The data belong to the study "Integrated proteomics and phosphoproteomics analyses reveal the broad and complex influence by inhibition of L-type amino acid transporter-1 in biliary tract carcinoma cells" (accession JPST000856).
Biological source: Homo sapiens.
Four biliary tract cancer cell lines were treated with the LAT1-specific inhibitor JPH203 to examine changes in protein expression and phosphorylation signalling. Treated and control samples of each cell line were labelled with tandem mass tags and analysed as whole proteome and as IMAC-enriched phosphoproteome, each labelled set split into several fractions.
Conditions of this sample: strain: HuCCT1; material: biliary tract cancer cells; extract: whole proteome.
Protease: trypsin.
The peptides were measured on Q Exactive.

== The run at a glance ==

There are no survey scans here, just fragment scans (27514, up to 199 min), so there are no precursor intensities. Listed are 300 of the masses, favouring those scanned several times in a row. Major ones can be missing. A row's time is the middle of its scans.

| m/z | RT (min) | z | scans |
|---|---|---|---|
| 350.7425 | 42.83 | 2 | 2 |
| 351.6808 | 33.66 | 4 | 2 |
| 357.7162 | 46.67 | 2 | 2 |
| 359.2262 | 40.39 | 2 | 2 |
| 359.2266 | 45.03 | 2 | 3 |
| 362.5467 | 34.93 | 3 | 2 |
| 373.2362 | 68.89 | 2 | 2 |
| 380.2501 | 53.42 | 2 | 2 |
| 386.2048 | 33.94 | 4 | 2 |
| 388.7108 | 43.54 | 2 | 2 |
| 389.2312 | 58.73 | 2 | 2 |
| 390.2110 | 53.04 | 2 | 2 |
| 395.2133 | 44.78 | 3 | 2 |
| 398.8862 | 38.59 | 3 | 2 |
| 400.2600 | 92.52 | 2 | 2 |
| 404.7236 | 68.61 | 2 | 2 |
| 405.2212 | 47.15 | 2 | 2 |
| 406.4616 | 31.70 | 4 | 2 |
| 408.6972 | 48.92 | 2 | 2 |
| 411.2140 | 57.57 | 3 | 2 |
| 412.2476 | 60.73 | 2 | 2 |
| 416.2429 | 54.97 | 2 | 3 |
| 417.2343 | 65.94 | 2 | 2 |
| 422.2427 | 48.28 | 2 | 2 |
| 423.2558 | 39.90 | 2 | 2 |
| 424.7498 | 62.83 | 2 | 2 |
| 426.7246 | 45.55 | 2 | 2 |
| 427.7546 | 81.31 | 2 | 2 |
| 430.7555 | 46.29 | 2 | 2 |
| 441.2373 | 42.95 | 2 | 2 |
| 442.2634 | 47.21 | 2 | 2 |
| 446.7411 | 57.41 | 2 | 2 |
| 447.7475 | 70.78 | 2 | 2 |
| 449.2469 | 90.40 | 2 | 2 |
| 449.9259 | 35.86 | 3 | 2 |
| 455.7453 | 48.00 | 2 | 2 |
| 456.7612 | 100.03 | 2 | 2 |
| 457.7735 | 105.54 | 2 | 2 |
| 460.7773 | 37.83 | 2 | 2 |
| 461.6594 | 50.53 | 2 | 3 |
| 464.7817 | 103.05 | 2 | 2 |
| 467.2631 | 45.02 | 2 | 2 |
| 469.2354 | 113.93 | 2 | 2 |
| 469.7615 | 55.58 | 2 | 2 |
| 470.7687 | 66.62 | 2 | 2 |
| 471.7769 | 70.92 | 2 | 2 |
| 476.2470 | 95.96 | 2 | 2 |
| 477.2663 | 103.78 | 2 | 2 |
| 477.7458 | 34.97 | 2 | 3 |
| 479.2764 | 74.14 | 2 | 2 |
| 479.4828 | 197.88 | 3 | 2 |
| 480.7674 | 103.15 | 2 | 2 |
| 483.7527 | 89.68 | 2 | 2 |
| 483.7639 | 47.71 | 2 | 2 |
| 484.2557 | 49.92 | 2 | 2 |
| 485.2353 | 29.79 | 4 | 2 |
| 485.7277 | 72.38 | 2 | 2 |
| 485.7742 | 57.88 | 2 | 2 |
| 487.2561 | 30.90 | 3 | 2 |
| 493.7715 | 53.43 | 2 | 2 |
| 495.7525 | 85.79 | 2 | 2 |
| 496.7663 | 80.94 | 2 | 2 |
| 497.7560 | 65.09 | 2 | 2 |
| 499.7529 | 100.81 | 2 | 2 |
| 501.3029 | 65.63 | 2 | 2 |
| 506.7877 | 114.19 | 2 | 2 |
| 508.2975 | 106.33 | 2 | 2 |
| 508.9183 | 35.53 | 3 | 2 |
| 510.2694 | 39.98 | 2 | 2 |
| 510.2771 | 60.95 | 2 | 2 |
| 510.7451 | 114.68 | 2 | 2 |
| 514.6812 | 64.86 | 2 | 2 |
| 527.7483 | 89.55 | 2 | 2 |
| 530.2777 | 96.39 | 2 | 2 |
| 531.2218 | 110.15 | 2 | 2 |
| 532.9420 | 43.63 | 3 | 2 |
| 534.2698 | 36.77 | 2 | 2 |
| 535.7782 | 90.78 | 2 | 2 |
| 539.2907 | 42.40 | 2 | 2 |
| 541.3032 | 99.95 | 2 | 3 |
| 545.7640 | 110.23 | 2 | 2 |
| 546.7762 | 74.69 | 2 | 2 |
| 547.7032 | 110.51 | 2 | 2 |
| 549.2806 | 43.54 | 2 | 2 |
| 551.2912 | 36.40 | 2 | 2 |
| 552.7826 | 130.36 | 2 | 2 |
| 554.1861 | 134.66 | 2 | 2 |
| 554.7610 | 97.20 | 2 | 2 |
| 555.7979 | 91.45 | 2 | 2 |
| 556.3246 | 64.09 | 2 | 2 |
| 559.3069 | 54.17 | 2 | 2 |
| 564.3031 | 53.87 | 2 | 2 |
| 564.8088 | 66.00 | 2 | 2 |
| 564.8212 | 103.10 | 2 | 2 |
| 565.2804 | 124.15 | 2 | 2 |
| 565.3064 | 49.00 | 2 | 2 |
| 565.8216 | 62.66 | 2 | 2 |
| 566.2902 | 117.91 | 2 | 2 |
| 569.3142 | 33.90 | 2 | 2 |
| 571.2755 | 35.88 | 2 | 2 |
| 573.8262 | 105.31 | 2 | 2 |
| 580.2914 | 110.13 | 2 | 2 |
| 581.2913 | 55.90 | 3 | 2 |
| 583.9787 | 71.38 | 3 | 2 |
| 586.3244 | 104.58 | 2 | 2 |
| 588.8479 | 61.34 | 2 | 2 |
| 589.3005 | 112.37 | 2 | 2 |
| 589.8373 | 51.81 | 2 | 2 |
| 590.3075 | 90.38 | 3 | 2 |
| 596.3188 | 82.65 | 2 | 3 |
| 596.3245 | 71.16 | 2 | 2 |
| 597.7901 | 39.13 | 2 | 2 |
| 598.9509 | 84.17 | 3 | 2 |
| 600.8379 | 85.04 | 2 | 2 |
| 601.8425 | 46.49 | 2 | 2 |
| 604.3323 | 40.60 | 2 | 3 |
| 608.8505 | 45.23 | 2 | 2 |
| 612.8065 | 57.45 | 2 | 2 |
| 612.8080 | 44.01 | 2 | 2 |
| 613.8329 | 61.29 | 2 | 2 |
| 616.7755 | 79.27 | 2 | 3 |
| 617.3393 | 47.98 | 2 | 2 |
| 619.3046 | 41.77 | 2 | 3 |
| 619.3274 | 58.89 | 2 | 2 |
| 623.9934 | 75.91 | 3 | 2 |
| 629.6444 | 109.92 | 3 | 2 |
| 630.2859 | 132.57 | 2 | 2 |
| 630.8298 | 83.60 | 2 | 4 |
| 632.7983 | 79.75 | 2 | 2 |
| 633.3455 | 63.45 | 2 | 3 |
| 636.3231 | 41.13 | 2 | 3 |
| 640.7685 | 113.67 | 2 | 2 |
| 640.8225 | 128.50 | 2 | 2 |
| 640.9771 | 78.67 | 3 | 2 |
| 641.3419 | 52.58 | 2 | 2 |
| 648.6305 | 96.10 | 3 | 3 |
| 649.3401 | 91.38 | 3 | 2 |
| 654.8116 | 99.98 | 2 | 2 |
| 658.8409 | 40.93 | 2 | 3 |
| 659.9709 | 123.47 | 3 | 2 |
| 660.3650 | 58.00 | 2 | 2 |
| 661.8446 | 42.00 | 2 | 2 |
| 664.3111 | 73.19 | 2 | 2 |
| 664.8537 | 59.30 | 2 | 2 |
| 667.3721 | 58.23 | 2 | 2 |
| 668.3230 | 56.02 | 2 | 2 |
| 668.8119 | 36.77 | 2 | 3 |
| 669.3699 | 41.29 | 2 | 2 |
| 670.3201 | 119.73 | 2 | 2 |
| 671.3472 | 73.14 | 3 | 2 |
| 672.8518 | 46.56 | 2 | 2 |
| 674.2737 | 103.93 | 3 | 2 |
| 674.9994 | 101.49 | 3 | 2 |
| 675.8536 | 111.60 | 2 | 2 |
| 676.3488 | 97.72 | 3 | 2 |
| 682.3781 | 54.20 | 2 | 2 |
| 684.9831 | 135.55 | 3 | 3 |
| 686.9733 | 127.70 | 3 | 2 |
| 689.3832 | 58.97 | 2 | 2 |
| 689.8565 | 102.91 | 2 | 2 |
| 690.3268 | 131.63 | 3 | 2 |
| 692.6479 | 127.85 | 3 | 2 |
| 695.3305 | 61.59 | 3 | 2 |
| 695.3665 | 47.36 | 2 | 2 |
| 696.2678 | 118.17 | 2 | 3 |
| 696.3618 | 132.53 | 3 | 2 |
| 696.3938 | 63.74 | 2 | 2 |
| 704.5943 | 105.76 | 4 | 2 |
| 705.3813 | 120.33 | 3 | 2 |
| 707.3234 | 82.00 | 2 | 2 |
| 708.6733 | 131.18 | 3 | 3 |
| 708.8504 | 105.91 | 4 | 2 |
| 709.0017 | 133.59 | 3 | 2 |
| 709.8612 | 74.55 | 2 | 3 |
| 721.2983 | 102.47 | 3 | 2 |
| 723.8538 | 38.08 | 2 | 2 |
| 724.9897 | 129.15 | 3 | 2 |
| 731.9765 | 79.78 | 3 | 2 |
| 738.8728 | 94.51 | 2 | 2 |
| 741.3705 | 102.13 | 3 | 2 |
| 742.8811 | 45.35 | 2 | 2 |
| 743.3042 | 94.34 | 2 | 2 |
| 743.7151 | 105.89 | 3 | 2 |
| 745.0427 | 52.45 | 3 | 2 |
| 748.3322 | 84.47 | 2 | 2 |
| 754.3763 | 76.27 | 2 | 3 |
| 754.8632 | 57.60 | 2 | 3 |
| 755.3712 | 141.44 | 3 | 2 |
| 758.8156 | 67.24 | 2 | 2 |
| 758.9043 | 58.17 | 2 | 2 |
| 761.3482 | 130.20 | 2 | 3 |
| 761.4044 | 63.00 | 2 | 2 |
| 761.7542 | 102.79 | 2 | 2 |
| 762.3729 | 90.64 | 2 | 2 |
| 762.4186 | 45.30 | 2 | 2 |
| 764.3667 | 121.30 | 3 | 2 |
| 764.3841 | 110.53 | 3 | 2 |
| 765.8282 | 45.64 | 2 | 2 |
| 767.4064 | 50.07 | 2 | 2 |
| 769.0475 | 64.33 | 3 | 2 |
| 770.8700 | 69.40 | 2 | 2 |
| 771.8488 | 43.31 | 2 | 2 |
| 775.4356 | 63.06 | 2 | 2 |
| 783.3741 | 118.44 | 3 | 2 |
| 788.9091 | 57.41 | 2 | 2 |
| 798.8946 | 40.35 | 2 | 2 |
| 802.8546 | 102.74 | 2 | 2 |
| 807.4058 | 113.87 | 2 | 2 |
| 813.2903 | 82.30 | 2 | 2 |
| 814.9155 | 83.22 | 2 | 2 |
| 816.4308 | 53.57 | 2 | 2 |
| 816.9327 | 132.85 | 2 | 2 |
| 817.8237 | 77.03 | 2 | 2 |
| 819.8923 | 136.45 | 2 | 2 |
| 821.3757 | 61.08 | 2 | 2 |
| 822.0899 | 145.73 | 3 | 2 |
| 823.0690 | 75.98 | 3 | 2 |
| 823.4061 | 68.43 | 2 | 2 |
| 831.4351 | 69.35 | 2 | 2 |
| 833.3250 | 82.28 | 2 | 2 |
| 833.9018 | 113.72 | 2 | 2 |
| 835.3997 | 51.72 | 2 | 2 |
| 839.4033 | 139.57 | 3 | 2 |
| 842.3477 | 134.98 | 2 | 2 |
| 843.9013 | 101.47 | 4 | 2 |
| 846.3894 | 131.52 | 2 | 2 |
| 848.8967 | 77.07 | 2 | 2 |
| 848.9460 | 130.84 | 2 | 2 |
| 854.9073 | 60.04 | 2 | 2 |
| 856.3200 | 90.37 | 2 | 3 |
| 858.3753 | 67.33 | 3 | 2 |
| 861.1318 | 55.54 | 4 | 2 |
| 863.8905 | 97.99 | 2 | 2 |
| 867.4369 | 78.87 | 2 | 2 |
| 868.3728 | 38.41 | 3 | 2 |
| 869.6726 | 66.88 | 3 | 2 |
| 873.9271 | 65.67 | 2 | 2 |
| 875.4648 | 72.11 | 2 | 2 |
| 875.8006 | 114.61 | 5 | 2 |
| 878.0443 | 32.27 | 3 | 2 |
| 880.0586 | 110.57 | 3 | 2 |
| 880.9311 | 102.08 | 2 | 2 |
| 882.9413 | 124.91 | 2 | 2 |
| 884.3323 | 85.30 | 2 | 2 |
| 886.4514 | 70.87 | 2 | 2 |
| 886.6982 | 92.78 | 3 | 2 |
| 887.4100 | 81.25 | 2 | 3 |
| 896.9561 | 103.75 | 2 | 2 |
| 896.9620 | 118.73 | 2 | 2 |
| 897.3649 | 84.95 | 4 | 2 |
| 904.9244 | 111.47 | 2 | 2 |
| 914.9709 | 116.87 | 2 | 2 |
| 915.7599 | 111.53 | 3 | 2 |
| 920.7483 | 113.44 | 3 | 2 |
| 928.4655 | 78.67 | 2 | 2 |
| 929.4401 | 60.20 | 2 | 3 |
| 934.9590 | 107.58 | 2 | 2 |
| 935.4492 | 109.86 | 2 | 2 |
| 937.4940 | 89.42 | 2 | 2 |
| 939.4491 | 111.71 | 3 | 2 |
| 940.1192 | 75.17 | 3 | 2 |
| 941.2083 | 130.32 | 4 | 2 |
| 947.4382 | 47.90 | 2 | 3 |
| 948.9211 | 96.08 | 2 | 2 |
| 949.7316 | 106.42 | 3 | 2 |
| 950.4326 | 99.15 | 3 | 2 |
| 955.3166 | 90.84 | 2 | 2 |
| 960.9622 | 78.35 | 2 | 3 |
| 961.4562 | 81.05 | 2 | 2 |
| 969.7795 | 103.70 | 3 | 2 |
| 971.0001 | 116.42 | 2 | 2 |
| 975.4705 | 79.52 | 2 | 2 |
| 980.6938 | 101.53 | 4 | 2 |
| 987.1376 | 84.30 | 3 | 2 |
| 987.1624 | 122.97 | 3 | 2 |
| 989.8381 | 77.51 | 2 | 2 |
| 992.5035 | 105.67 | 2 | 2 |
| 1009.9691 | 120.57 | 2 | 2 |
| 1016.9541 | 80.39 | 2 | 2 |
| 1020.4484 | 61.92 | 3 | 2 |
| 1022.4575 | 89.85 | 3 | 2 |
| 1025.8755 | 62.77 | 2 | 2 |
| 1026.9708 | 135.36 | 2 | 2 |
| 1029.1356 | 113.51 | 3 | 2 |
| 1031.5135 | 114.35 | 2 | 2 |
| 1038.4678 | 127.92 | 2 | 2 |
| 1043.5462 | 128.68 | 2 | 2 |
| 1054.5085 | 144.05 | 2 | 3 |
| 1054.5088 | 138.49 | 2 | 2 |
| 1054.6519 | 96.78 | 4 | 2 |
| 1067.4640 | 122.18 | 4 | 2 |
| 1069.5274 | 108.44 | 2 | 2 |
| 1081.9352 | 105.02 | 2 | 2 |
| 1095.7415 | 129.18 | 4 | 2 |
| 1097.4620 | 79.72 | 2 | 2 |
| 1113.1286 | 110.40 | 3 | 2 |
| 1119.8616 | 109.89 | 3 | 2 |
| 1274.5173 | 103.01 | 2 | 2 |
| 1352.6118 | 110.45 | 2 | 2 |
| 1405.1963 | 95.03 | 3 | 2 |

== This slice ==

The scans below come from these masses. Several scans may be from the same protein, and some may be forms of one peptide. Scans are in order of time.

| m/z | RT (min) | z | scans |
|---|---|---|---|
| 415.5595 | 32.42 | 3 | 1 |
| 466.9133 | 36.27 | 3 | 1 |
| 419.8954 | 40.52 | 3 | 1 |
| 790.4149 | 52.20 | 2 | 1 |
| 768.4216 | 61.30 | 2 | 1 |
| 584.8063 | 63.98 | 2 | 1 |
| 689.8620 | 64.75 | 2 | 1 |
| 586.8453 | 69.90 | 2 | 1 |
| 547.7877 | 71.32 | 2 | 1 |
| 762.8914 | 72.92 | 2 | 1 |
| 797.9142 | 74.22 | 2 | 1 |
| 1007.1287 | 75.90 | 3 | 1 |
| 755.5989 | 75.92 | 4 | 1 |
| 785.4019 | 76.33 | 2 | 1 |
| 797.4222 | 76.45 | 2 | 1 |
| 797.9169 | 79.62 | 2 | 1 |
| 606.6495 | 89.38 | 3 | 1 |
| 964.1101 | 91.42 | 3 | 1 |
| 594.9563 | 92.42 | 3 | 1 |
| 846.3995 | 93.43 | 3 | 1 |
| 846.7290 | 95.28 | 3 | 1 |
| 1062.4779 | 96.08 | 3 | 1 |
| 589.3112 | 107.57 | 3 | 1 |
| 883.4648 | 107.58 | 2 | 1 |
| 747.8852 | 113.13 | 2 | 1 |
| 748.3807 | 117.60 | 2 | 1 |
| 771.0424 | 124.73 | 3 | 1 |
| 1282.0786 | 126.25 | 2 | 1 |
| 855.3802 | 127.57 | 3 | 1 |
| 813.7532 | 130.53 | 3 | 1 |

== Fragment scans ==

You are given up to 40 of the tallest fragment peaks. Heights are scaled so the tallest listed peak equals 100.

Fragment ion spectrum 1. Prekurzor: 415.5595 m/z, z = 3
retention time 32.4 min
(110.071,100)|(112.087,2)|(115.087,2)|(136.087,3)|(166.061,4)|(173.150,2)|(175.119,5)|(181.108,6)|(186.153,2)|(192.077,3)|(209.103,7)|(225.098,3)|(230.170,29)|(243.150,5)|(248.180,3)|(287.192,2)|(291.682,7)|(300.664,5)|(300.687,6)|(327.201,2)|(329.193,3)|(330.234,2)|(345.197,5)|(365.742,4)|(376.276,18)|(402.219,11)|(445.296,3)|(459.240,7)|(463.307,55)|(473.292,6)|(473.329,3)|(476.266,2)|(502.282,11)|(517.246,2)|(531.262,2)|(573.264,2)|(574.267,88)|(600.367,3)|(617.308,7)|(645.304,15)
Matches:
1. (tmt)-GDGN(deam)AHSK(tmt) [99%]
Marked peaks: 110.07 [H immonium]; 181.11 [int AH-CO]; 209.10 [int AH]; 225.10 [int HS]; 230.17 [tag ion]; 287.19 [b1]; 291.68 [y3-H2O++]; 300.69 [y3++]; 327.20 [y4-H2O++]; 376.28 [y1]; 402.22 [b2]; 445.30 [y2-H2O]; 459.24 [b3]; 463.31 [y2]; 574.27 [b4]; 600.37 [y3]; 617.31 [a5]; 645.30 [b5]

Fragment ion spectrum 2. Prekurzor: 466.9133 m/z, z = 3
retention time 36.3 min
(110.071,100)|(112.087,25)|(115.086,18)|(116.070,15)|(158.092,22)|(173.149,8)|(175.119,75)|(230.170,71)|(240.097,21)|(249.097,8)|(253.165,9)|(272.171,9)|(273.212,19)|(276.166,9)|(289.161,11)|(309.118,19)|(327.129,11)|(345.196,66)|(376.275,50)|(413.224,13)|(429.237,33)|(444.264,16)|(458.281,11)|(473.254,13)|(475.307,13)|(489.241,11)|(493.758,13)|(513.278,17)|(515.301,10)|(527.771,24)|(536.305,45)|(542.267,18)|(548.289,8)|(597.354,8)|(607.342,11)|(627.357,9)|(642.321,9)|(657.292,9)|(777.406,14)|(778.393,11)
Matches:
1. (tmt)-DLRQDEHTR [99%]
Marked peaks: 110.07 [H immonium]; 112.09 [R-NH3 immonium]; 158.09 [y1-NH3]; 175.12 [y1]; 230.17 [tag ion]; 276.17 [y2]; 345.20 [b1]; 413.22 [y3]; 429.24 [b5++]; 458.28 [b2]; 493.76 [b6++]; 513.28 [int LRQD]; 527.77 [y8++]; 542.27 [y4]; 597.35 [b3-NH3]; 657.29 [y5]

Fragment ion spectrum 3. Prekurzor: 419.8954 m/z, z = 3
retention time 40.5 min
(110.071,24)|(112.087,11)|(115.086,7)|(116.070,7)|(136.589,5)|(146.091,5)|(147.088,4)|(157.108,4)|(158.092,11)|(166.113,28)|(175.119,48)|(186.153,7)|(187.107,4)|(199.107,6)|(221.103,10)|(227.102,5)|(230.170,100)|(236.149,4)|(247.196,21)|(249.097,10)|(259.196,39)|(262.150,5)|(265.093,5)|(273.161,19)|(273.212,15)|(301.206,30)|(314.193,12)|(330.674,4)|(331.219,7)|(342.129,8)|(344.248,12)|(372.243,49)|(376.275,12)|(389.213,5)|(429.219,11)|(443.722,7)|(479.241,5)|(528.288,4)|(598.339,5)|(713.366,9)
Matches:
1. (tmt)-AAPEDVDRR [99%]
Marked peaks: 112.09 [R-NH3 immonium]; 157.11 [y1-H2O]; 158.09 [y1-NH3]; 166.11 [y2++]; 175.12 [y1]; 199.11 [int PE-CO]; 227.10 [int PE]; 230.17 [tag ion]; 273.16 [y4++]; 273.21 [a1]; 301.21 [b1]; 314.19 [y2-NH3]; 330.67 [y5++]; 331.22 [y2]; 342.13 [int PED]; 344.25 [a2]; 372.24 [b2]; 429.22 [y3-NH3]; 443.72 [y7++]; 479.24 [y8++]; 528.29 [y4-NH3]; 598.34 [b4]; 713.37 [b5]

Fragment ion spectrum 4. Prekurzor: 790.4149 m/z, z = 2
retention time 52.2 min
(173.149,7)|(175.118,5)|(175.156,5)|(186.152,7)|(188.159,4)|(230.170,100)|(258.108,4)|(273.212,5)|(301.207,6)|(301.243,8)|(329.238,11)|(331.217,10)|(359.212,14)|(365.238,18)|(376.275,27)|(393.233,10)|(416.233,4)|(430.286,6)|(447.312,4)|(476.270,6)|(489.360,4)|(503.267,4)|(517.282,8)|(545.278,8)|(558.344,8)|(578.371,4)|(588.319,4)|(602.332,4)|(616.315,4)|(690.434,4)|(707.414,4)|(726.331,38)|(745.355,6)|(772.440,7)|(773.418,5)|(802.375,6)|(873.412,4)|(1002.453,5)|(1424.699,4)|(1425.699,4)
Matches:
1. (tmt)-EGEAEGAETTK(tmt) [99%]
Marked peaks: 230.17 [tag ion]; 258.11 [int GEA]; 331.22 [a1]; 359.21 [b1]; 376.28 [y1]; 416.23 [b2]; 517.28 [a3]; 545.28 [b3]; 578.37 [y3]; 588.32 [a4]; 616.32 [b4]; 707.41 [y4]; 745.36 [b5]; 802.38 [b6]; 873.41 [b7]; 1002.45 [b8]

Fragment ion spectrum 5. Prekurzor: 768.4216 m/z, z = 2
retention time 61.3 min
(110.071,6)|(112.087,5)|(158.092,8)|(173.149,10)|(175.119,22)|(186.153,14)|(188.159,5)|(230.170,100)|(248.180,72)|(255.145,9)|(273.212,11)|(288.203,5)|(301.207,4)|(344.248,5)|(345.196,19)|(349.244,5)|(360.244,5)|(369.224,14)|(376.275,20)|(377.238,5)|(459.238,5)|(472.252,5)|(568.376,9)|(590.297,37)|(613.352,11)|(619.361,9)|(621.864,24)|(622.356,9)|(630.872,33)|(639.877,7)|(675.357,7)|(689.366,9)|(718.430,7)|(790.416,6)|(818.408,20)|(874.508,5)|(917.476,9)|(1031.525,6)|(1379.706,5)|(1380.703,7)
Matches:
1. (tmt)-GTSDVEVNEK(tmt) [99%]
Marked peaks: 230.17 [tag ion]; 360.24 [a2]; 376.28 [y1]; 590.30 [b4]; 619.36 [y3]; 689.37 [b5]; 718.43 [y4]; 790.42 [a6]; 818.41 [b6]; 917.48 [b7]; 1031.53 [b8]

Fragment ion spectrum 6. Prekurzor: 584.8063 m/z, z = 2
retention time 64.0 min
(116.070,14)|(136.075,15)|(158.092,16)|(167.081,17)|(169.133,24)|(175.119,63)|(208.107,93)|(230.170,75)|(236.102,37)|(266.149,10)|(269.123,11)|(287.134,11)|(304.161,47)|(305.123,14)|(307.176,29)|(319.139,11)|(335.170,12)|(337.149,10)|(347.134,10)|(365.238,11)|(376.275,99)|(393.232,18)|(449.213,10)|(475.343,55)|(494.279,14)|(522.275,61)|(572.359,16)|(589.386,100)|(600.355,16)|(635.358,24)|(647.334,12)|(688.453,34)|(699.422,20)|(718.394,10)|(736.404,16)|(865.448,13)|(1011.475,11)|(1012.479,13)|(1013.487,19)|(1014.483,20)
Matches:
1. (tmt)-YEITEQ(deam)R [99%]
Marked peaks: 136.08 [Y immonium]; 158.09 [y1-NH3]; 175.12 [y1]; 230.17 [tag ion]; 287.13 [y2-NH3]; 304.16 [y2]; 365.24 [a1]; 393.23 [b1]; 494.28 [a2]; 522.28 [b2]; 635.36 [b3]; 647.33 [y5]; 718.39 [b4-H2O]; 736.40 [b4]; 865.45 [b5]

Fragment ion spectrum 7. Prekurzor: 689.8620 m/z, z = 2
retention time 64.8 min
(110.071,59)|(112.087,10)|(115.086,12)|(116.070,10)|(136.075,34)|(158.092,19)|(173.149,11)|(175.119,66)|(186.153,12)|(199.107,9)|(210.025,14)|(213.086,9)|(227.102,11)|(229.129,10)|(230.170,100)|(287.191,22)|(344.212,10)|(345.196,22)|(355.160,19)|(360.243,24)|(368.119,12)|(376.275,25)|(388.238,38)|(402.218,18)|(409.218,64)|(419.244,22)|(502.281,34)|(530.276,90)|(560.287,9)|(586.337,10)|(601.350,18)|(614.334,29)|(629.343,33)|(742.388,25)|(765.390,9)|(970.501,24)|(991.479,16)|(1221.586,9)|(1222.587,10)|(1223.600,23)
Matches:
1. (tmt)-GTPQ(deam)QIDYAR [98%]
Marked peaks: 112.09 [R-NH3 immonium]; 136.08 [Y immonium]; 158.09 [y1-NH3]; 175.12 [y1]; 229.13 [y2-NH3]; 230.17 [tag ion]; 287.19 [b1]; 355.16 [int PQ(deam)Q]; 360.24 [a2]; 388.24 [b2]; 409.22 [y3]; 586.34 [a4]; 614.33 [b4]; 742.39 [b5]; 765.39 [y6]; 970.50 [b7]; 991.48 [y8]

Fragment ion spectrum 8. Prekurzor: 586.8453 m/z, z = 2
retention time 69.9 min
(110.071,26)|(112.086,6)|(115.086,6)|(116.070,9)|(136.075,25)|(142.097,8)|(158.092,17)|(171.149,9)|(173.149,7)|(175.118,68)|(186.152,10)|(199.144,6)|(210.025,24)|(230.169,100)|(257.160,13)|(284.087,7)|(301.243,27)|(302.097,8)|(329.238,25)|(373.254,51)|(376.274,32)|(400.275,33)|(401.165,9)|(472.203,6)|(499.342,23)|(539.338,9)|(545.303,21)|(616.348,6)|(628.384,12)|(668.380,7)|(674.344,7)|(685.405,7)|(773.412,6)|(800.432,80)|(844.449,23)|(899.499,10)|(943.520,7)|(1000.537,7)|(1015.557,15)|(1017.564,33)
Matches:
1. (tmt)-VAVQ(deam)GDVVR [99%]
Marked peaks: 112.09 [R-NH3 immonium]; 158.09 [y1-NH3]; 171.15 [int VV-CO]; 175.12 [y1]; 199.14 [int VV]; 230.17 [tag ion]; 257.16 [y2-NH3]; 301.24 [a1]; 302.10 [int Q(deam)GD]; 329.24 [b1]; 373.25 [y3]; 400.28 [b2]; 401.17 [int VQ(deam)GD]; 499.34 [b3]; 545.30 [y5]; 628.38 [b4]; 668.38 [b5-NH3]; 674.34 [y6]; 685.41 [b5]; 773.41 [y7]; 800.43 [b6]; 844.45 [y8]; 899.50 [b7]

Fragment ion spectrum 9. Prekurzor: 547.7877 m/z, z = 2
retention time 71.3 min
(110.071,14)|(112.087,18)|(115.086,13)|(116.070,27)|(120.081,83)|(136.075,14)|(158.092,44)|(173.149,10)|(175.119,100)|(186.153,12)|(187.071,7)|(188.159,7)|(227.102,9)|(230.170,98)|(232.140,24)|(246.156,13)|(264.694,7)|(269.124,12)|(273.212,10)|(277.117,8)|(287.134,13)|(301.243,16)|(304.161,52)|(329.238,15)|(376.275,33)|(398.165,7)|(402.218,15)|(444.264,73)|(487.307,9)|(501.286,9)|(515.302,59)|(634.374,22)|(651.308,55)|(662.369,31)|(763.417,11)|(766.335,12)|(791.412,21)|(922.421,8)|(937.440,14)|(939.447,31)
Matches:
1. (tmt)-VDAFEER [99%]
Marked peaks: 112.09 [R-NH3 immonium]; 120.08 [F immonium]; 158.09 [y1-NH3]; 175.12 [y1]; 187.07 [int DA]; 230.17 [tag ion]; 277.12 [int FE]; 287.13 [y2-NH3]; 301.24 [a1]; 304.16 [y2]; 329.24 [b1]; 444.26 [b2]; 487.31 [a3]; 515.30 [b3]; 634.37 [a4]; 651.31 [y5]; 662.37 [b4]; 763.42 [a5]; 766.34 [y6]; 791.41 [b5]

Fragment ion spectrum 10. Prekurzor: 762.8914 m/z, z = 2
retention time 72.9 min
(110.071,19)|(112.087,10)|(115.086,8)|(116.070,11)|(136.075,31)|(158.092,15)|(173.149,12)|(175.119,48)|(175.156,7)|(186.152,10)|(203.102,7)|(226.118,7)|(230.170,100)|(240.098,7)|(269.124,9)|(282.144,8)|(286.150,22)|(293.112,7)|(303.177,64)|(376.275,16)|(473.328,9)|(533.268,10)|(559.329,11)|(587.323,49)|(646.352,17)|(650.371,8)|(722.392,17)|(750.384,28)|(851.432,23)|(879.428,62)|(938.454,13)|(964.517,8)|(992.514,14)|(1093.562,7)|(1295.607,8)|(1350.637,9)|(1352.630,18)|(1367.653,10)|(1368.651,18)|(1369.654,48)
Matches:
1. (tmt)-EK(succ)YEITEQR [90%]
Marked peaks: 112.09 [R-NH3 immonium]; 136.08 [Y immonium]; 158.09 [y1-NH3]; 175.12 [y1]; 230.17 [tag ion]; 286.15 [y2-NH3]; 293.11 [int YE]; 303.18 [y2]; 533.27 [y4]; 559.33 [a2]; 587.32 [b2]; 646.35 [y5]; 722.39 [a3]; 750.38 [b3]; 851.43 [a4]; 879.43 [b4]; 938.45 [y7]; 964.52 [a5]; 992.51 [b5]; 1093.56 [b6]

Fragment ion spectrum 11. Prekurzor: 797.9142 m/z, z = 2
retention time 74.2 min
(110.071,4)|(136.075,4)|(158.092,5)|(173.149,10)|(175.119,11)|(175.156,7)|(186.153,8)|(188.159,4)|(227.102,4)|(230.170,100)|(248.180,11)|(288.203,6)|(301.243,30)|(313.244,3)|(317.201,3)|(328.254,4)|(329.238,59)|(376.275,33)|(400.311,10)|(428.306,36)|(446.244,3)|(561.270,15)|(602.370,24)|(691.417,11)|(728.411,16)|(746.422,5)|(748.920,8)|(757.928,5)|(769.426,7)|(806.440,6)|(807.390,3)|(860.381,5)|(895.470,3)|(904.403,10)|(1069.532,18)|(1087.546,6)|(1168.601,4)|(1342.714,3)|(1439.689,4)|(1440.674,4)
Matches:
1. (tmt)-SEDLDN(deam)SIDK(tmt) [99%]
Marked peaks: 230.17 [tag ion]; 317.20 [b1]; 376.28 [y1]; 446.24 [b2]; 561.27 [b3]; 691.42 [y4]; 806.44 [y5]; 904.40 [b6]

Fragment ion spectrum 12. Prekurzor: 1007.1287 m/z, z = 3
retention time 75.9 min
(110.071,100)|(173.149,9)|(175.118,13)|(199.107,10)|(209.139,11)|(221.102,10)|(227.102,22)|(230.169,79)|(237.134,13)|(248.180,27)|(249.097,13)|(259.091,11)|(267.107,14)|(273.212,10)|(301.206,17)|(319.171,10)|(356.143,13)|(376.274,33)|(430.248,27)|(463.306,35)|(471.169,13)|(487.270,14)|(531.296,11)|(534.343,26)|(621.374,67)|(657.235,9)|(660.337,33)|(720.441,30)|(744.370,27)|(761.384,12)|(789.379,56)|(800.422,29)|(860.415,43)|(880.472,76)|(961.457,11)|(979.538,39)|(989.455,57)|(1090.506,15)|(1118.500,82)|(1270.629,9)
Matches:
1. (tmt)-AETEEAEEPEEDGEEHVC(cam)VSASK(tmt) [99%]
Marked peaks: 110.07 [H immonium]; 199.11 [int EP-CO]; 209.14 [int HV-CO]; 227.10 [int EP]; 230.17 [tag ion]; 237.13 [int HV]; 249.10 [int EH-H2O]; 259.09 [int EE]; 267.11 [int EH]; 273.21 [a1]; 301.21 [b1]; 356.14 [int EEP]; 376.27 [y1]; 430.25 [b2]; 463.31 [y2]; 471.17 [int PEED]; 531.30 [b3]; 534.34 [y3]; 621.37 [y4]; 657.24 [int PEEDGE]; 660.34 [b4]; 720.44 [y5]; 761.38 [a5]; 789.38 [b5]; 860.42 [b6]; 880.47 [y6]; 961.46 [a7]; 979.54 [y7]; 989.46 [b7]; 1090.51 [a8]; 1118.50 [b8]

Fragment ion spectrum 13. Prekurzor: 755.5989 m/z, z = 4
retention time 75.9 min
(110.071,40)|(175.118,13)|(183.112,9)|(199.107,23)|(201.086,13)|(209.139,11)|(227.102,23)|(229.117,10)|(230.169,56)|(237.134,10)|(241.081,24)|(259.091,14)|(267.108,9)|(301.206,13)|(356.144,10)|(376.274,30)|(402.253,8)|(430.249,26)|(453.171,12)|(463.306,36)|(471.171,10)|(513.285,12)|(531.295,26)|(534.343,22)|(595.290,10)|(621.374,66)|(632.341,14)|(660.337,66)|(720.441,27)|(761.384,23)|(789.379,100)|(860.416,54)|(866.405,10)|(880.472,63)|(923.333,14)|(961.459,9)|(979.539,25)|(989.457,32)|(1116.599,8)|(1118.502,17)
The same neutral mass as scan 12, in a different charge state and at about the same time. The peaks in common include scan 12's b8, y1, y2, y3, y4, y5, y6 and y7.
Matches:
1. (tmt)-AETEEAEEPEEDGEEHVC(cam)VSASK(tmt) [99%]
Marked peaks: 110.07 [H immonium]; 199.11 [int EP-CO]; 201.09 [int EA]; 209.14 [int HV-CO]; 227.10 [int EP]; 230.17 [tag ion]; 237.13 [int HV]; 241.08 [int EE-H2O]; 259.09 [int EE]; 267.11 [int EH]; 301.21 [b1]; 356.14 [int EEP]; 376.27 [y1]; 402.25 [a2]; 430.25 [b2]; 453.17 [int GEEH]; 463.31 [y2]; 471.17 [int PEED]; 513.29 [b3-H2O]; 531.30 [b3]; 534.34 [y3]; 621.37 [y4]; 632.34 [a4]; 660.34 [b4]; 720.44 [y5]; 761.38 [a5]; 789.38 [b5]; 860.42 [b6]; 880.47 [y6]; 961.46 [a7]; 979.54 [y7]; 989.46 [b7]; 1116.60 [y8]; 1118.50 [b8]

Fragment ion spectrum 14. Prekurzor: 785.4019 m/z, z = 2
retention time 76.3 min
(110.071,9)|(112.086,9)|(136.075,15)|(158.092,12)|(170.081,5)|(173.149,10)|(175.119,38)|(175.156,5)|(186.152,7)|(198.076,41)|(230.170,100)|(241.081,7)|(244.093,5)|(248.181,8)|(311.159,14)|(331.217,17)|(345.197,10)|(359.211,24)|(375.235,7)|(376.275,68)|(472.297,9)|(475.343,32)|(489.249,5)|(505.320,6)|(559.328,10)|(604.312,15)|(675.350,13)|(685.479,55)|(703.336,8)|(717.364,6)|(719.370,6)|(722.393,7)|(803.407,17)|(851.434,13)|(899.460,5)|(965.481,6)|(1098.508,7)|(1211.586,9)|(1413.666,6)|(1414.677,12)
Matches:
1. (tmt)-EISYENTQ(deam)ISR [95%]
Marked peaks: 112.09 [R-NH3 immonium]; 136.08 [Y immonium]; 158.09 [y1-NH3]; 175.12 [y1]; 230.17 [tag ion]; 331.22 [a1]; 359.21 [b1]; 375.24 [y3]; 472.30 [b2]; 559.33 [b3]; 719.37 [y6]; 722.39 [b4]; 851.43 [b5]; 965.48 [b6]; 1098.51 [y9]; 1211.59 [y10]

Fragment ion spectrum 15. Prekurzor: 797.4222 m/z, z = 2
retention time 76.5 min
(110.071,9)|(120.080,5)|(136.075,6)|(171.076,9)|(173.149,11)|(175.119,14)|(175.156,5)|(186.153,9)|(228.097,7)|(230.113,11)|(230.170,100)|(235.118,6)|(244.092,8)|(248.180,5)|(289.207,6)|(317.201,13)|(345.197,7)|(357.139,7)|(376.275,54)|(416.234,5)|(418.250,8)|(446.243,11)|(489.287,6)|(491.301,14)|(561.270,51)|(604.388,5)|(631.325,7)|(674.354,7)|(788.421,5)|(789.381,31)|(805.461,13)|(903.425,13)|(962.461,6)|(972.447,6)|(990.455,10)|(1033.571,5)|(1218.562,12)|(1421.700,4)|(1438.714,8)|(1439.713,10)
Relative to scan 11, the neutral mass is about 0.98 Da lighter. Shared peaks include that scan's b1, b2, b3 and y1. Moved by the same mass: scan 11's b6 to 903.43, y5 to 805.46.
Matches:
1. (tmt)-SEDLDNSIDK(tmt) [99%]
Marked peaks: 230.17 [tag ion]; 289.21 [a1]; 317.20 [b1]; 376.28 [y1]; 418.25 [a2]; 446.24 [b2]; 491.30 [y2]; 561.27 [b3]; 604.39 [y3]; 674.35 [b4]; 788.42 [p-H2O++]; 789.38 [b5]; 805.46 [y5]; 903.43 [b6]; 962.46 [a7]; 972.45 [b7-H2O]; 990.46 [b7]; 1033.57 [y7]; 1218.56 [b9]

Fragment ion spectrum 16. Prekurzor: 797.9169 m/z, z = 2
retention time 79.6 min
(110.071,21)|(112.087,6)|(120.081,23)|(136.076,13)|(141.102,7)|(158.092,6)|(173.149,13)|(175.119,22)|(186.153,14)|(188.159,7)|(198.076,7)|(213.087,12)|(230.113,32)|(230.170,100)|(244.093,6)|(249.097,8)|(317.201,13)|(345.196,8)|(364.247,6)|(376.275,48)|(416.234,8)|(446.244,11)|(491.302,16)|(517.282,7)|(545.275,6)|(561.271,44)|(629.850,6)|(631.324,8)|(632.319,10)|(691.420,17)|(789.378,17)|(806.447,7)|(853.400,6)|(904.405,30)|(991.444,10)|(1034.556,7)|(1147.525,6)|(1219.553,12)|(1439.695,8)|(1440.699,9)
The same precursor as scan 11, but 5 min later. Recurring here: that scan's b1, b2, b3, b6, y1, y4 and y5.
Matches:
1. (tmt)-SEDLDN(deam)SIDK(tmt) [99%]
Marked peaks: 230.17 [tag ion]; 317.20 [b1]; 376.28 [y1]; 446.24 [b2]; 491.30 [y2]; 561.27 [b3]; 691.42 [y4]; 789.38 [b5]; 806.45 [y5]; 904.41 [b6]; 991.44 [b7]; 1034.56 [y7]; 1219.55 [b9]

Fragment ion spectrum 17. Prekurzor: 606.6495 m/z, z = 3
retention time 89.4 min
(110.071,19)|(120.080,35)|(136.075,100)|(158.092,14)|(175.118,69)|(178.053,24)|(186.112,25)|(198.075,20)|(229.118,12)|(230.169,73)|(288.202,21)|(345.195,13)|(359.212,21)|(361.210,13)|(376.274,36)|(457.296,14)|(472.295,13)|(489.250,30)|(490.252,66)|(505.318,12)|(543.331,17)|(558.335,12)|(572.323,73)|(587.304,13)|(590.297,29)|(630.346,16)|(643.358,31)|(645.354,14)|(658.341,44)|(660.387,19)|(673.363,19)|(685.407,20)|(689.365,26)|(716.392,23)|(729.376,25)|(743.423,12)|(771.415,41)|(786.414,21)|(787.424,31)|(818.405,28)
Matches:
1. (tmt)-MEPAASSQAAVEELR [99%]
Marked peaks: 158.09 [y1-NH3]; 175.12 [y1]; 230.17 [tag ion]; 288.20 [y2]; 361.21 [b1]; 490.25 [b2]; 587.30 [b3]; 630.35 [a4]; 645.35 [y5]; 658.34 [b4]; 716.39 [y6]; 729.38 [b5]; 787.42 [y7]

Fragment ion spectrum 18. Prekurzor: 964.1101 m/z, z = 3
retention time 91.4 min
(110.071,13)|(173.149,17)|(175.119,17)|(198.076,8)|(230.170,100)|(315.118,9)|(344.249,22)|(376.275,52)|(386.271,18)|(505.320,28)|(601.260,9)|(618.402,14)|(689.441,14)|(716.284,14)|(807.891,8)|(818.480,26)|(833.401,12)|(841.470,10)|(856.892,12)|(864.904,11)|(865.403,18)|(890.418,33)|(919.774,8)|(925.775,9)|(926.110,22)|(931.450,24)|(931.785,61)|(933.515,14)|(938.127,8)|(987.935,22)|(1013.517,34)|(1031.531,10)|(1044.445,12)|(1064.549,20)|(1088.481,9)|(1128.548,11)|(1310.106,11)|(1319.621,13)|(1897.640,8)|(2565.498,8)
Matches:
1. (tmt)-RES(ph)VASGDDRAEEDMDEAIEK(tmt) [55%]
2. (tmt)-RESVAS(ph)GDDRAEEDMDEAIEK(tmt) [40%]
These differ only in where the modification sits.
Marked peaks under the best match: 230.17 [tag ion]; 376.28 [y1]; 386.27 [b1]; 505.32 [y2]; 618.40 [y3]; 689.44 [y4]; 818.48 [y5]; 841.47 [b6-H3PO4]; 864.90 [b14-H3PO4++]; 865.40 [b14-H3PO4++ 13C]; 890.42 [y13++]; 931.45 [p-H3PO4+++]; 931.79 [p-H3PO4+++ 13C]; 933.52 [y6]; 987.94 [b16-H3PO4++]; 1013.52 [b8-H3PO4]; 1064.55 [y7]; 1128.55 [b9-H3PO4]

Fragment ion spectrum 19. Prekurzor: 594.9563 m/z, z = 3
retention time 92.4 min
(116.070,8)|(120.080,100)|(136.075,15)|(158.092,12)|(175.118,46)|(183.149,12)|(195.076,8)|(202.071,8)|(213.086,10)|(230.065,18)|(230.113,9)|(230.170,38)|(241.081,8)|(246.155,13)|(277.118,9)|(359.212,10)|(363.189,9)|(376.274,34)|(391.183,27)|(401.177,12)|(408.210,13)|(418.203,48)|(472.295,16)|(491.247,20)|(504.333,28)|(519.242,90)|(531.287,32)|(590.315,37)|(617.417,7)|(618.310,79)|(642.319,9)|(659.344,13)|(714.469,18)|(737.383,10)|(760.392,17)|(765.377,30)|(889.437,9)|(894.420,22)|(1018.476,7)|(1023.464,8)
Matches:
1. (tmt)-C(cam)Q(deam)VFEETQIGGER [99%]
Marked peaks: 120.08 [F immonium]; 158.09 [y1-NH3]; 175.12 [y1]; 230.11 [int TQ]; 230.17 [tag ion]; 277.12 [int FE]; 401.18 [y4-NH3]; 418.20 [y4]; 491.25 [a2]; 519.24 [b2]; 531.29 [y5]; 590.32 [a3]; 618.31 [b3]; 642.32 [y6-NH3]; 659.34 [y6]; 737.38 [a4]; 760.39 [y7]; 765.38 [b4]; 889.44 [y8]; 894.42 [b5]; 1018.48 [y9]; 1023.46 [b6]

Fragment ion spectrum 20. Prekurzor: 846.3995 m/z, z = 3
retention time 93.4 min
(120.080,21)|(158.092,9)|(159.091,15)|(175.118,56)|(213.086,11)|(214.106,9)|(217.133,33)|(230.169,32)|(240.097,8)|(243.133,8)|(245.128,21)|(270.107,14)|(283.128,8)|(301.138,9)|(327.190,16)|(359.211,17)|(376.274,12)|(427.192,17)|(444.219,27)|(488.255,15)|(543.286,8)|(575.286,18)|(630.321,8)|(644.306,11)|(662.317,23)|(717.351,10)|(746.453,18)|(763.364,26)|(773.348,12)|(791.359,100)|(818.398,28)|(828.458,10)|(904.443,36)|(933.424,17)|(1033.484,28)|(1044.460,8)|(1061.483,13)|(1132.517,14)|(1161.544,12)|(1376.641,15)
Matches:
1. (tmt)-EESSELEQPFAQDTSSVGPDR [99%]
Marked peaks: 120.08 [F immonium]; 158.09 [y1-NH3]; 175.12 [y1]; 213.09 [int PD]; 217.13 [int PF-CO]; 230.17 [tag ion]; 243.13 [int EL]; 245.13 [int PF]; 270.11 [int GPD]; 359.21 [b1]; 427.19 [y4-NH3]; 444.22 [y4]; 488.26 [b2]; 543.29 [y5]; 575.29 [b3]; 630.32 [y6]; 644.31 [b4-H2O]; 662.32 [b4]; 717.35 [y7]; 763.36 [a5]; 773.35 [b5-H2O]; 791.36 [b5]; 818.40 [y8]; 904.44 [b6]; 933.42 [y9]; 1033.48 [b7]; 1044.46 [y10-NH3]; 1061.48 [y10]; 1132.52 [y11]; 1161.54 [b8]; 1376.64 [y13]

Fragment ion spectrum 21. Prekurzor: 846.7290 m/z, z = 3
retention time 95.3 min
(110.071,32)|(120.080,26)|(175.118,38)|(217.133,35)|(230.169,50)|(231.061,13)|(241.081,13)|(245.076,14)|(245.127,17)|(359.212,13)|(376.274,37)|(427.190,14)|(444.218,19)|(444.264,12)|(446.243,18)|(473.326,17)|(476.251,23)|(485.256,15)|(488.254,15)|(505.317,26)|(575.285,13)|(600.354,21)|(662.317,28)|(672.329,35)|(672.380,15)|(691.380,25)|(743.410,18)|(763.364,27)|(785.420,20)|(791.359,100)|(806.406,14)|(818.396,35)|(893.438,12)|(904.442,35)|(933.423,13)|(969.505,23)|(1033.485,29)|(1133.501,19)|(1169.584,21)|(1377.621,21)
Compared with scan 20, the neutral mass is about 0.99 Da heavier. The peaks in common include that scan's b4, b5, b6, b7, y1, y4, y8 and y9. Shifted by that mass: that scan's y11 to 1133.50, y13 to 1377.62.
Matches:
1. (tmt)-EESSELEQPFAQ(deam)DTSSVGPDR [95%]
Marked peaks: 120.08 [F immonium]; 175.12 [y1]; 217.13 [int PF-CO]; 230.17 [tag ion]; 245.08 [int Q(deam)D]; 245.13 [int PF]; 359.21 [b1]; 427.19 [y4-NH3]; 444.22 [y4]; 488.25 [b2]; 575.29 [b3]; 662.32 [b4]; 763.36 [a5]; 791.36 [b5]; 818.40 [y8]; 904.44 [b6]; 933.42 [y9]; 1033.49 [b7]; 1133.50 [y11]; 1377.62 [y13]

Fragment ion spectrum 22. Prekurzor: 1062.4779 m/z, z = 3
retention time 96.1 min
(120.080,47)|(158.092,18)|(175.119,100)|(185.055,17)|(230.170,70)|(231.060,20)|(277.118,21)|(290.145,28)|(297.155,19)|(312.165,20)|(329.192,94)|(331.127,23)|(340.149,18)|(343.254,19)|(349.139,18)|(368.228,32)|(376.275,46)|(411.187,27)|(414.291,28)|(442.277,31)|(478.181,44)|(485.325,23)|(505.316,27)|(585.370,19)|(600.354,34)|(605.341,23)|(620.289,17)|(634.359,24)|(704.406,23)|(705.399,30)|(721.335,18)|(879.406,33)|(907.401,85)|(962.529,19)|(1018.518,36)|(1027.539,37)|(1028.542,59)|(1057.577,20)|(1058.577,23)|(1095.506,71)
Matches:
1. (tmt)-TC(cam)ETGEPMEAESGDTSSEGPAQVYLPGR as its M+1 isotope [85%]
Marked peaks: 158.09 [y1-NH3]; 175.12 [y1]; 230.17 [tag ion]; 297.16 [int PAQ]; 312.17 [y3-NH3]; 329.19 [y3]; 442.28 [y4]; 605.34 [y5]; 620.29 [b3]; 704.41 [y6]; 721.34 [b4]; 879.41 [a6]; 907.40 [b6]; 1057.58 [y10]; 1058.58 [y10 13C]

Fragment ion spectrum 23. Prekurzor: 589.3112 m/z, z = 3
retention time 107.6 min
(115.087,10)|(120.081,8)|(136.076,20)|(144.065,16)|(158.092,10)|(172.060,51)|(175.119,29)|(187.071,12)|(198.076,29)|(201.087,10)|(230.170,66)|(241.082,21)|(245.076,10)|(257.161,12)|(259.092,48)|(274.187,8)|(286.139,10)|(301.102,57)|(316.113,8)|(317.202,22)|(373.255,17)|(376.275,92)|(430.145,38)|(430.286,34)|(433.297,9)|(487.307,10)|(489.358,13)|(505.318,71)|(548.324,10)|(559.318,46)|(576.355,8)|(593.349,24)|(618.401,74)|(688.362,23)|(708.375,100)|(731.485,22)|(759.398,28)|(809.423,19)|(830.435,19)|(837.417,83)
Matches:
1. (tmt)-SLYDEVAAQ(deam)GEVVR [99%]
Marked peaks: 136.08 [Y immonium]; 158.09 [y1-NH3]; 175.12 [y1]; 230.17 [tag ion]; 257.16 [y2-NH3]; 274.19 [y2]; 286.14 [int GEV]; 316.11 [int Q(deam)GE]; 317.20 [b1]; 373.26 [y3]; 430.29 [b2]; 559.32 [y5]; 593.35 [b3]; 688.36 [y6]; 708.38 [b4]; 759.40 [y7]; 809.42 [a5]; 830.44 [y8]; 837.42 [b5]

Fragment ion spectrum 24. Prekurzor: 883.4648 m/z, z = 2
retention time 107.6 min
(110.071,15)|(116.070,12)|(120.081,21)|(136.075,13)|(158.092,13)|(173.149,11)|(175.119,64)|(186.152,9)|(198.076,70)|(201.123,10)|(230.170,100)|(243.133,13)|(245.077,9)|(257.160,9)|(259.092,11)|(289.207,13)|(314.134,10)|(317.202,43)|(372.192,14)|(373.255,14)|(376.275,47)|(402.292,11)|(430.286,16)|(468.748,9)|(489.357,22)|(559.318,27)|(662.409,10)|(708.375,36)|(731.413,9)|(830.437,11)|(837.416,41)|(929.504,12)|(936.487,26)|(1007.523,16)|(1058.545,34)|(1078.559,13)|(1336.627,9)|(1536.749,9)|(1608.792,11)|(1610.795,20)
Same neutral mass as scan 23, in a different charge state and at about the same time. Recurring here: that scan's b1, b2, b4, b5, y1, y3, y5 and y8.
Matches:
1. (tmt)-SLYDEVAAQ(deam)GEVVR [99%]
Marked peaks: 136.08 [Y immonium]; 158.09 [y1-NH3]; 175.12 [y1]; 230.17 [tag ion]; 245.08 [int DE]; 257.16 [y2-NH3]; 289.21 [a1]; 317.20 [b1]; 373.26 [y3]; 402.29 [a2]; 430.29 [b2]; 559.32 [y5]; 708.38 [b4]; 830.44 [y8]; 837.42 [b5]; 929.50 [y9]; 936.49 [b6]; 1007.52 [b7]; 1058.55 [y10]; 1078.56 [b8]; 1336.63 [y12]

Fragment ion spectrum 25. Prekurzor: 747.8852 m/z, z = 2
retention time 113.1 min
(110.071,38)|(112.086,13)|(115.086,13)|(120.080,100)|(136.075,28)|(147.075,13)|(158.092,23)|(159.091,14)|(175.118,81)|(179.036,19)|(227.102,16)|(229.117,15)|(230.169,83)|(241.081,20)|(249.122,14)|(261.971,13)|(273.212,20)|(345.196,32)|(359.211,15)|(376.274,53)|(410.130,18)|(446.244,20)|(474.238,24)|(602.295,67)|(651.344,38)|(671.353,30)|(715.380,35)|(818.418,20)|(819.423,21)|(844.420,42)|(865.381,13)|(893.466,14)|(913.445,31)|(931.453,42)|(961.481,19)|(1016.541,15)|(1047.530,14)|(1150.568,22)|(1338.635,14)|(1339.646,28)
Matches:
1. (tmt)-DEQLESLFQ(deam)R [98%]
Marked peaks: 112.09 [R-NH3 immonium]; 120.08 [F immonium]; 158.09 [y1-NH3]; 175.12 [y1]; 230.17 [tag ion]; 345.20 [b1]; 446.24 [a2]; 474.24 [b2]; 602.30 [b3]; 651.34 [y5]; 715.38 [b4]; 844.42 [b5]; 893.47 [y7]; 913.45 [b6-H2O]; 931.45 [b6]; 1150.57 [y9]

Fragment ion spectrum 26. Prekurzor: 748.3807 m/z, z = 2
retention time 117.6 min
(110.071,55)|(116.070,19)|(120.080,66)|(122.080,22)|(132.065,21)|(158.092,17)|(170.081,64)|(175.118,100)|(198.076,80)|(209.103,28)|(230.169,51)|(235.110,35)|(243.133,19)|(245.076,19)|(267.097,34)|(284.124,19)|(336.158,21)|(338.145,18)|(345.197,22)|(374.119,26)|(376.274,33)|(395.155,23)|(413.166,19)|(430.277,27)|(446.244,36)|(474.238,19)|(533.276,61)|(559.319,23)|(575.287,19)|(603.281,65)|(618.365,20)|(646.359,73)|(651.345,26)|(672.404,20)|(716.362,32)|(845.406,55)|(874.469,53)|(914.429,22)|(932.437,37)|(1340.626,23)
Compared with scan 25, the neutral mass is about 0.99 Da heavier. Shared peaks include that scan's b1, b2, y1 and y5. Shifted by that mass: that scan's b3 to 603.28, b4 to 716.36, b5 to 845.41, b6 to 932.44.
Matches:
1. (tmt)-DEQ(deam)LESLFQ(deam)R [98%]
Marked peaks: 120.08 [F immonium]; 158.09 [y1-NH3]; 175.12 [y1]; 230.17 [tag ion]; 345.20 [b1]; 446.24 [a2]; 474.24 [b2]; 575.29 [a3]; 603.28 [b3]; 651.35 [y5]; 716.36 [b4]; 845.41 [b5]; 914.43 [b6-H2O]; 932.44 [b6]

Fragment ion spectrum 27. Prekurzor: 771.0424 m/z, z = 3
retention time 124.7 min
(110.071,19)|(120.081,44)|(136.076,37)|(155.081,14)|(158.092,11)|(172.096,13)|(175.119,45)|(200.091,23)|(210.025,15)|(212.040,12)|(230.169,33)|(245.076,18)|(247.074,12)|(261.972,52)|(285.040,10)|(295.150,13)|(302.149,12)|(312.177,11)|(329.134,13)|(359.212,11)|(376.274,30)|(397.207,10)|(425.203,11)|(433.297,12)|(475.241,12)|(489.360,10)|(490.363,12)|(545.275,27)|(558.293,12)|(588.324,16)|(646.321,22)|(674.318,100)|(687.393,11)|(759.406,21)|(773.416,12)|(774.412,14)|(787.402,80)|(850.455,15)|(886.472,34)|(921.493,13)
Matches:
1. (tmt)-EGEELVMDEEAYVLYHR [99%]
Marked peaks: 110.07 [H immonium]; 136.08 [Y immonium]; 158.09 [y1-NH3]; 175.12 [y1]; 230.17 [tag ion]; 245.08 [int DE]; 247.07 [int MD]; 295.15 [y2-NH3]; 312.18 [y2]; 359.21 [b1]; 475.24 [y3]; 545.28 [b3]; 588.32 [y4]; 646.32 [a4]; 674.32 [b4]; 687.39 [y5]; 759.41 [a5]; 787.40 [b5]; 850.46 [y6]; 886.47 [b6]; 921.49 [y7]

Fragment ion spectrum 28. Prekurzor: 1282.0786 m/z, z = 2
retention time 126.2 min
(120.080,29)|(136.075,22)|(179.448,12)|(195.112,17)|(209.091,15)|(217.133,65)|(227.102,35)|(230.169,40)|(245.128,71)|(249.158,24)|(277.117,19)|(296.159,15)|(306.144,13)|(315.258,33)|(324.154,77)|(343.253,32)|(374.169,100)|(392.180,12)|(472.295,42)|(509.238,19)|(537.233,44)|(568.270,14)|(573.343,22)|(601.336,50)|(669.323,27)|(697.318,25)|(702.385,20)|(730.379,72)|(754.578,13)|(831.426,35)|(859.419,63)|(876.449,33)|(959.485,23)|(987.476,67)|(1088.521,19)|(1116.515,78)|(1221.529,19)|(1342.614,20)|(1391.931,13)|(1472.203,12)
Matches:
1. (tmt)-IEEEEQEPEPPEPFEYIDD [90%]
Marked peaks: 120.08 [F immonium]; 136.08 [Y immonium]; 195.11 [int PP]; 209.09 [int EP-H2O]; 217.13 [int PF-CO]; 227.10 [int EP]; 230.17 [tag ion]; 245.13 [int PF]; 277.12 [int FE]; 306.14 [int PEP-H2O]; 315.26 [a1]; 324.15 [int PEP]; 343.25 [b1]; 374.17 [int EPF]; 392.18 [int YID]; 472.30 [b2]; 537.23 [int PFEY]; 568.27 [int PPEPF]; 573.34 [a3]; 601.34 [b3]; 697.32 [int PPEPFE]; 702.39 [a4]; 730.38 [b4]; 831.43 [a5]; 859.42 [b5]; 959.49 [a6]; 987.48 [b6]; 1088.52 [a7]; 1116.52 [b7]; 1221.53 [y10]; 1342.61 [b9]

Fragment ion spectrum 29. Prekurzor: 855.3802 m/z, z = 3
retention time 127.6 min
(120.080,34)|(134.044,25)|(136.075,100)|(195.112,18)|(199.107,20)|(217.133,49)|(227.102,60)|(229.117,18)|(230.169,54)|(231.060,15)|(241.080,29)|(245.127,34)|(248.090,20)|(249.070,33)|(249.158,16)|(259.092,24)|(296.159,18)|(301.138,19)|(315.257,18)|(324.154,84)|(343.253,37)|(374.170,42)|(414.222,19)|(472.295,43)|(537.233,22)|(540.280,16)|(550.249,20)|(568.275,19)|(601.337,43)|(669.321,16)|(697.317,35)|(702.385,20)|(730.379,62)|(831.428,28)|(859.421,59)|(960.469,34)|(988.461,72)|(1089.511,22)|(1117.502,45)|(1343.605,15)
Relative to scan 28, the neutral mass is about 0.98 Da heavier. Shared peaks include scan 28's b1, b2, b3, b4 and b5. Moved by the same mass: that scan's b6 to 988.46, b7 to 1117.50, b9 to 1343.61.
Matches:
1. (tmt)-IEEEEQ(deam)EPEPPEPFEYIDD [99%]
Marked peaks: 120.08 [F immonium]; 134.04 [y1]; 136.08 [Y immonium]; 195.11 [int PP]; 199.11 [int EP-CO]; 217.13 [int PF-CO]; 227.10 [int EP]; 229.12 [int ID]; 230.17 [tag ion]; 231.06 [y2-H2O]; 241.08 [int EE-H2O]; 245.13 [int PF]; 249.07 [y2]; 259.09 [int EE]; 315.26 [a1]; 324.15 [int PEP]; 343.25 [b1]; 374.17 [int EPF]; 472.30 [b2]; 537.23 [int PFEY]; 550.25 [int PEPPE]; 568.28 [int PPEPF]; 601.34 [b3]; 697.32 [int PPEPFE]; 702.39 [a4]; 730.38 [b4]; 831.43 [a5]; 859.42 [b5]; 960.47 [a6]; 988.46 [b6]; 1089.51 [a7]; 1117.50 [b7]; 1343.61 [b9]

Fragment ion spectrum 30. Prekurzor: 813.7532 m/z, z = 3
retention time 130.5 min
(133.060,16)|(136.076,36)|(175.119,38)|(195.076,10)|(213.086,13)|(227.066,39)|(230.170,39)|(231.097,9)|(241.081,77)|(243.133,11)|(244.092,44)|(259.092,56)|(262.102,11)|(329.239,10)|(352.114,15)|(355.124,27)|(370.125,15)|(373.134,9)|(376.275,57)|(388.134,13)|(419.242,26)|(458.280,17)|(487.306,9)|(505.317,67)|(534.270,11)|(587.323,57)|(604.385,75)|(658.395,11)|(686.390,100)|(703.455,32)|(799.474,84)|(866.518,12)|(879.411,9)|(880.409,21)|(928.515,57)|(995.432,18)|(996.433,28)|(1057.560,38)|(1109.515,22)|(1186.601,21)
Matches:
1. (tmt)-VEEVLEEEEEEYVVEK(tmt) [99%]
Marked peaks: 136.08 [Y immonium]; 230.17 [tag ion]; 231.10 [int EE-CO]; 241.08 [int EE-H2O]; 243.13 [int LE]; 259.09 [int EE]; 329.24 [b1]; 370.13 [int EEE-H2O]; 376.28 [y1]; 388.13 [int EEE]; 458.28 [b2]; 487.31 [y2-H2O]; 505.32 [y2]; 587.32 [b3]; 604.39 [y3]; 658.40 [a4]; 686.39 [b4]; 703.46 [y4]; 799.47 [b5]; 866.52 [y5]; 928.52 [b6]; 1057.56 [b7]; 1186.60 [b8]

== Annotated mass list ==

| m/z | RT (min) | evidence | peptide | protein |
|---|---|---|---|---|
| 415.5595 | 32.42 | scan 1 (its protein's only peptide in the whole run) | (tmt)-GDGN(deam)AHSK(tmt) | PUM3 (rests on one peptide) |
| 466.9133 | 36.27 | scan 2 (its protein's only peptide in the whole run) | (tmt)-DLRQDEHTR | RHOC (rests on one peptide) |
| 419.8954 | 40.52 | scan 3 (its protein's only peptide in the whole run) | (tmt)-AAPEDVDRR | DOCK6 (rests on one peptide) |
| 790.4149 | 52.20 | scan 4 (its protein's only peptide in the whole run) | (tmt)-EGEAEGAETTK(tmt) | CHEK2 (rests on one peptide) |
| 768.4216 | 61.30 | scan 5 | (tmt)-GTSDVEVNEK(tmt) | HSPD1 |
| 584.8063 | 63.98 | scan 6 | (tmt)-YEITEQ(deam)R | RPL6 |
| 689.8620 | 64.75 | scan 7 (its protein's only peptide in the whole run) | (tmt)-GTPQ(deam)QIDYAR | FUBP1 (rests on one peptide) |
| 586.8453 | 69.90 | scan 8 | (tmt)-VAVQ(deam)GDVVR | EPRS1 |
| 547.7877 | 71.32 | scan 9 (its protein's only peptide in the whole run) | (tmt)-VDAFEER | TPMT (rests on one peptide) |
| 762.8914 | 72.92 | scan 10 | (tmt)-EK(succ)YEITEQR | RPL6 |
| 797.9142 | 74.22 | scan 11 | (tmt)-SEDLDN(deam)SIDK(tmt) | SMC3 |
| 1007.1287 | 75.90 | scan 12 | (tmt)-AETEEAEEPEEDGEEHVC(cam)VSASK(tmt) | MAP1B |
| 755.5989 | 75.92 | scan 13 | (tmt)-AETEEAEEPEEDGEEHVC(cam)VSASK(tmt) | MAP1B |
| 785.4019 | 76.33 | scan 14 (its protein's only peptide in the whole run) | (tmt)-EISYENTQ(deam)ISR | UGGT1 (rests on one peptide) |
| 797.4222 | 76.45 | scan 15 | (tmt)-SEDLDNSIDK(tmt) | SMC3 |
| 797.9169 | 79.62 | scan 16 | (tmt)-SEDLDN(deam)SIDK(tmt) | SMC3 |
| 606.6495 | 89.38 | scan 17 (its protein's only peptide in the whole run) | (tmt)-MEPAASSQAAVEELR | SH3KBP1 (rests on one peptide) |
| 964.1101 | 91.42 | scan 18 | (tmt)-RES(ph)VASGDDRAEEDMDEAIEK(tmt) (site uncertain) | MAP1B |
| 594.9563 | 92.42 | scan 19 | (tmt)-C(cam)Q(deam)VFEETQIGGER | CCT7 |
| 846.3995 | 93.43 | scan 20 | (tmt)-EESSELEQPFAQDTSSVGPDR | SAFB (or a close relative) |
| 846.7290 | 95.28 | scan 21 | (tmt)-EESSELEQPFAQ(deam)DTSSVGPDR | SAFB (or a close relative) |
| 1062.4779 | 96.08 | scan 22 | (tmt)-TC(cam)ETGEPMEAESGDTSSEGPAQVYLPGR as its M+1 isotope | GRWD1 |
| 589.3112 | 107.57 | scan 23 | (tmt)-SLYDEVAAQ(deam)GEVVR | EPRS1 |
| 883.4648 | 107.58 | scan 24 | (tmt)-SLYDEVAAQ(deam)GEVVR | EPRS1 |
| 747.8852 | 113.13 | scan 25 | (tmt)-DEQLESLFQ(deam)R | EIF2S1 |
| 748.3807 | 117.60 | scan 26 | (tmt)-DEQ(deam)LESLFQ(deam)R | EIF2S1 |
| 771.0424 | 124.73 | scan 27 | (tmt)-EGEELVMDEEAYVLYHR | GRWD1 |
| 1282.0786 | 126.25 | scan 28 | (tmt)-IEEEEQEPEPPEPFEYIDD | PSMD1 |
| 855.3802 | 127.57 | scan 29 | (tmt)-IEEEEQ(deam)EPEPPEPFEYIDD | PSMD1 |
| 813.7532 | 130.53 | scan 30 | (tmt)-VEEVLEEEEEEYVVEK(tmt) | CBX1 |

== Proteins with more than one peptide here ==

- Scans 6 and 10: 2 peptides of Large ribosomal subunit protein eL6 (RPL6, Q02878). These scans cover residues 238-246 of its 288 residues.
- Scans 8, 23 and 24: 2 peptides of Bifunctional glutamate/proline--tRNA ligase (EPRS1, P07814). These scans cover residues 757-765 and 825-838 of its 1512 residues.
- Scans 12, 13 and 18: 2 peptides of Microtubule-associated protein 1B (MAP1B, P46821). These scans cover residues 946-968 and 990-1010 of its 2468 residues.
- Scans 22 and 27: 2 peptides of Glutamate-rich WD repeat-containing protein 1 (GRWD1, Q9BQ67). These scans cover residues 10-37 and 43-59 of its 446 residues.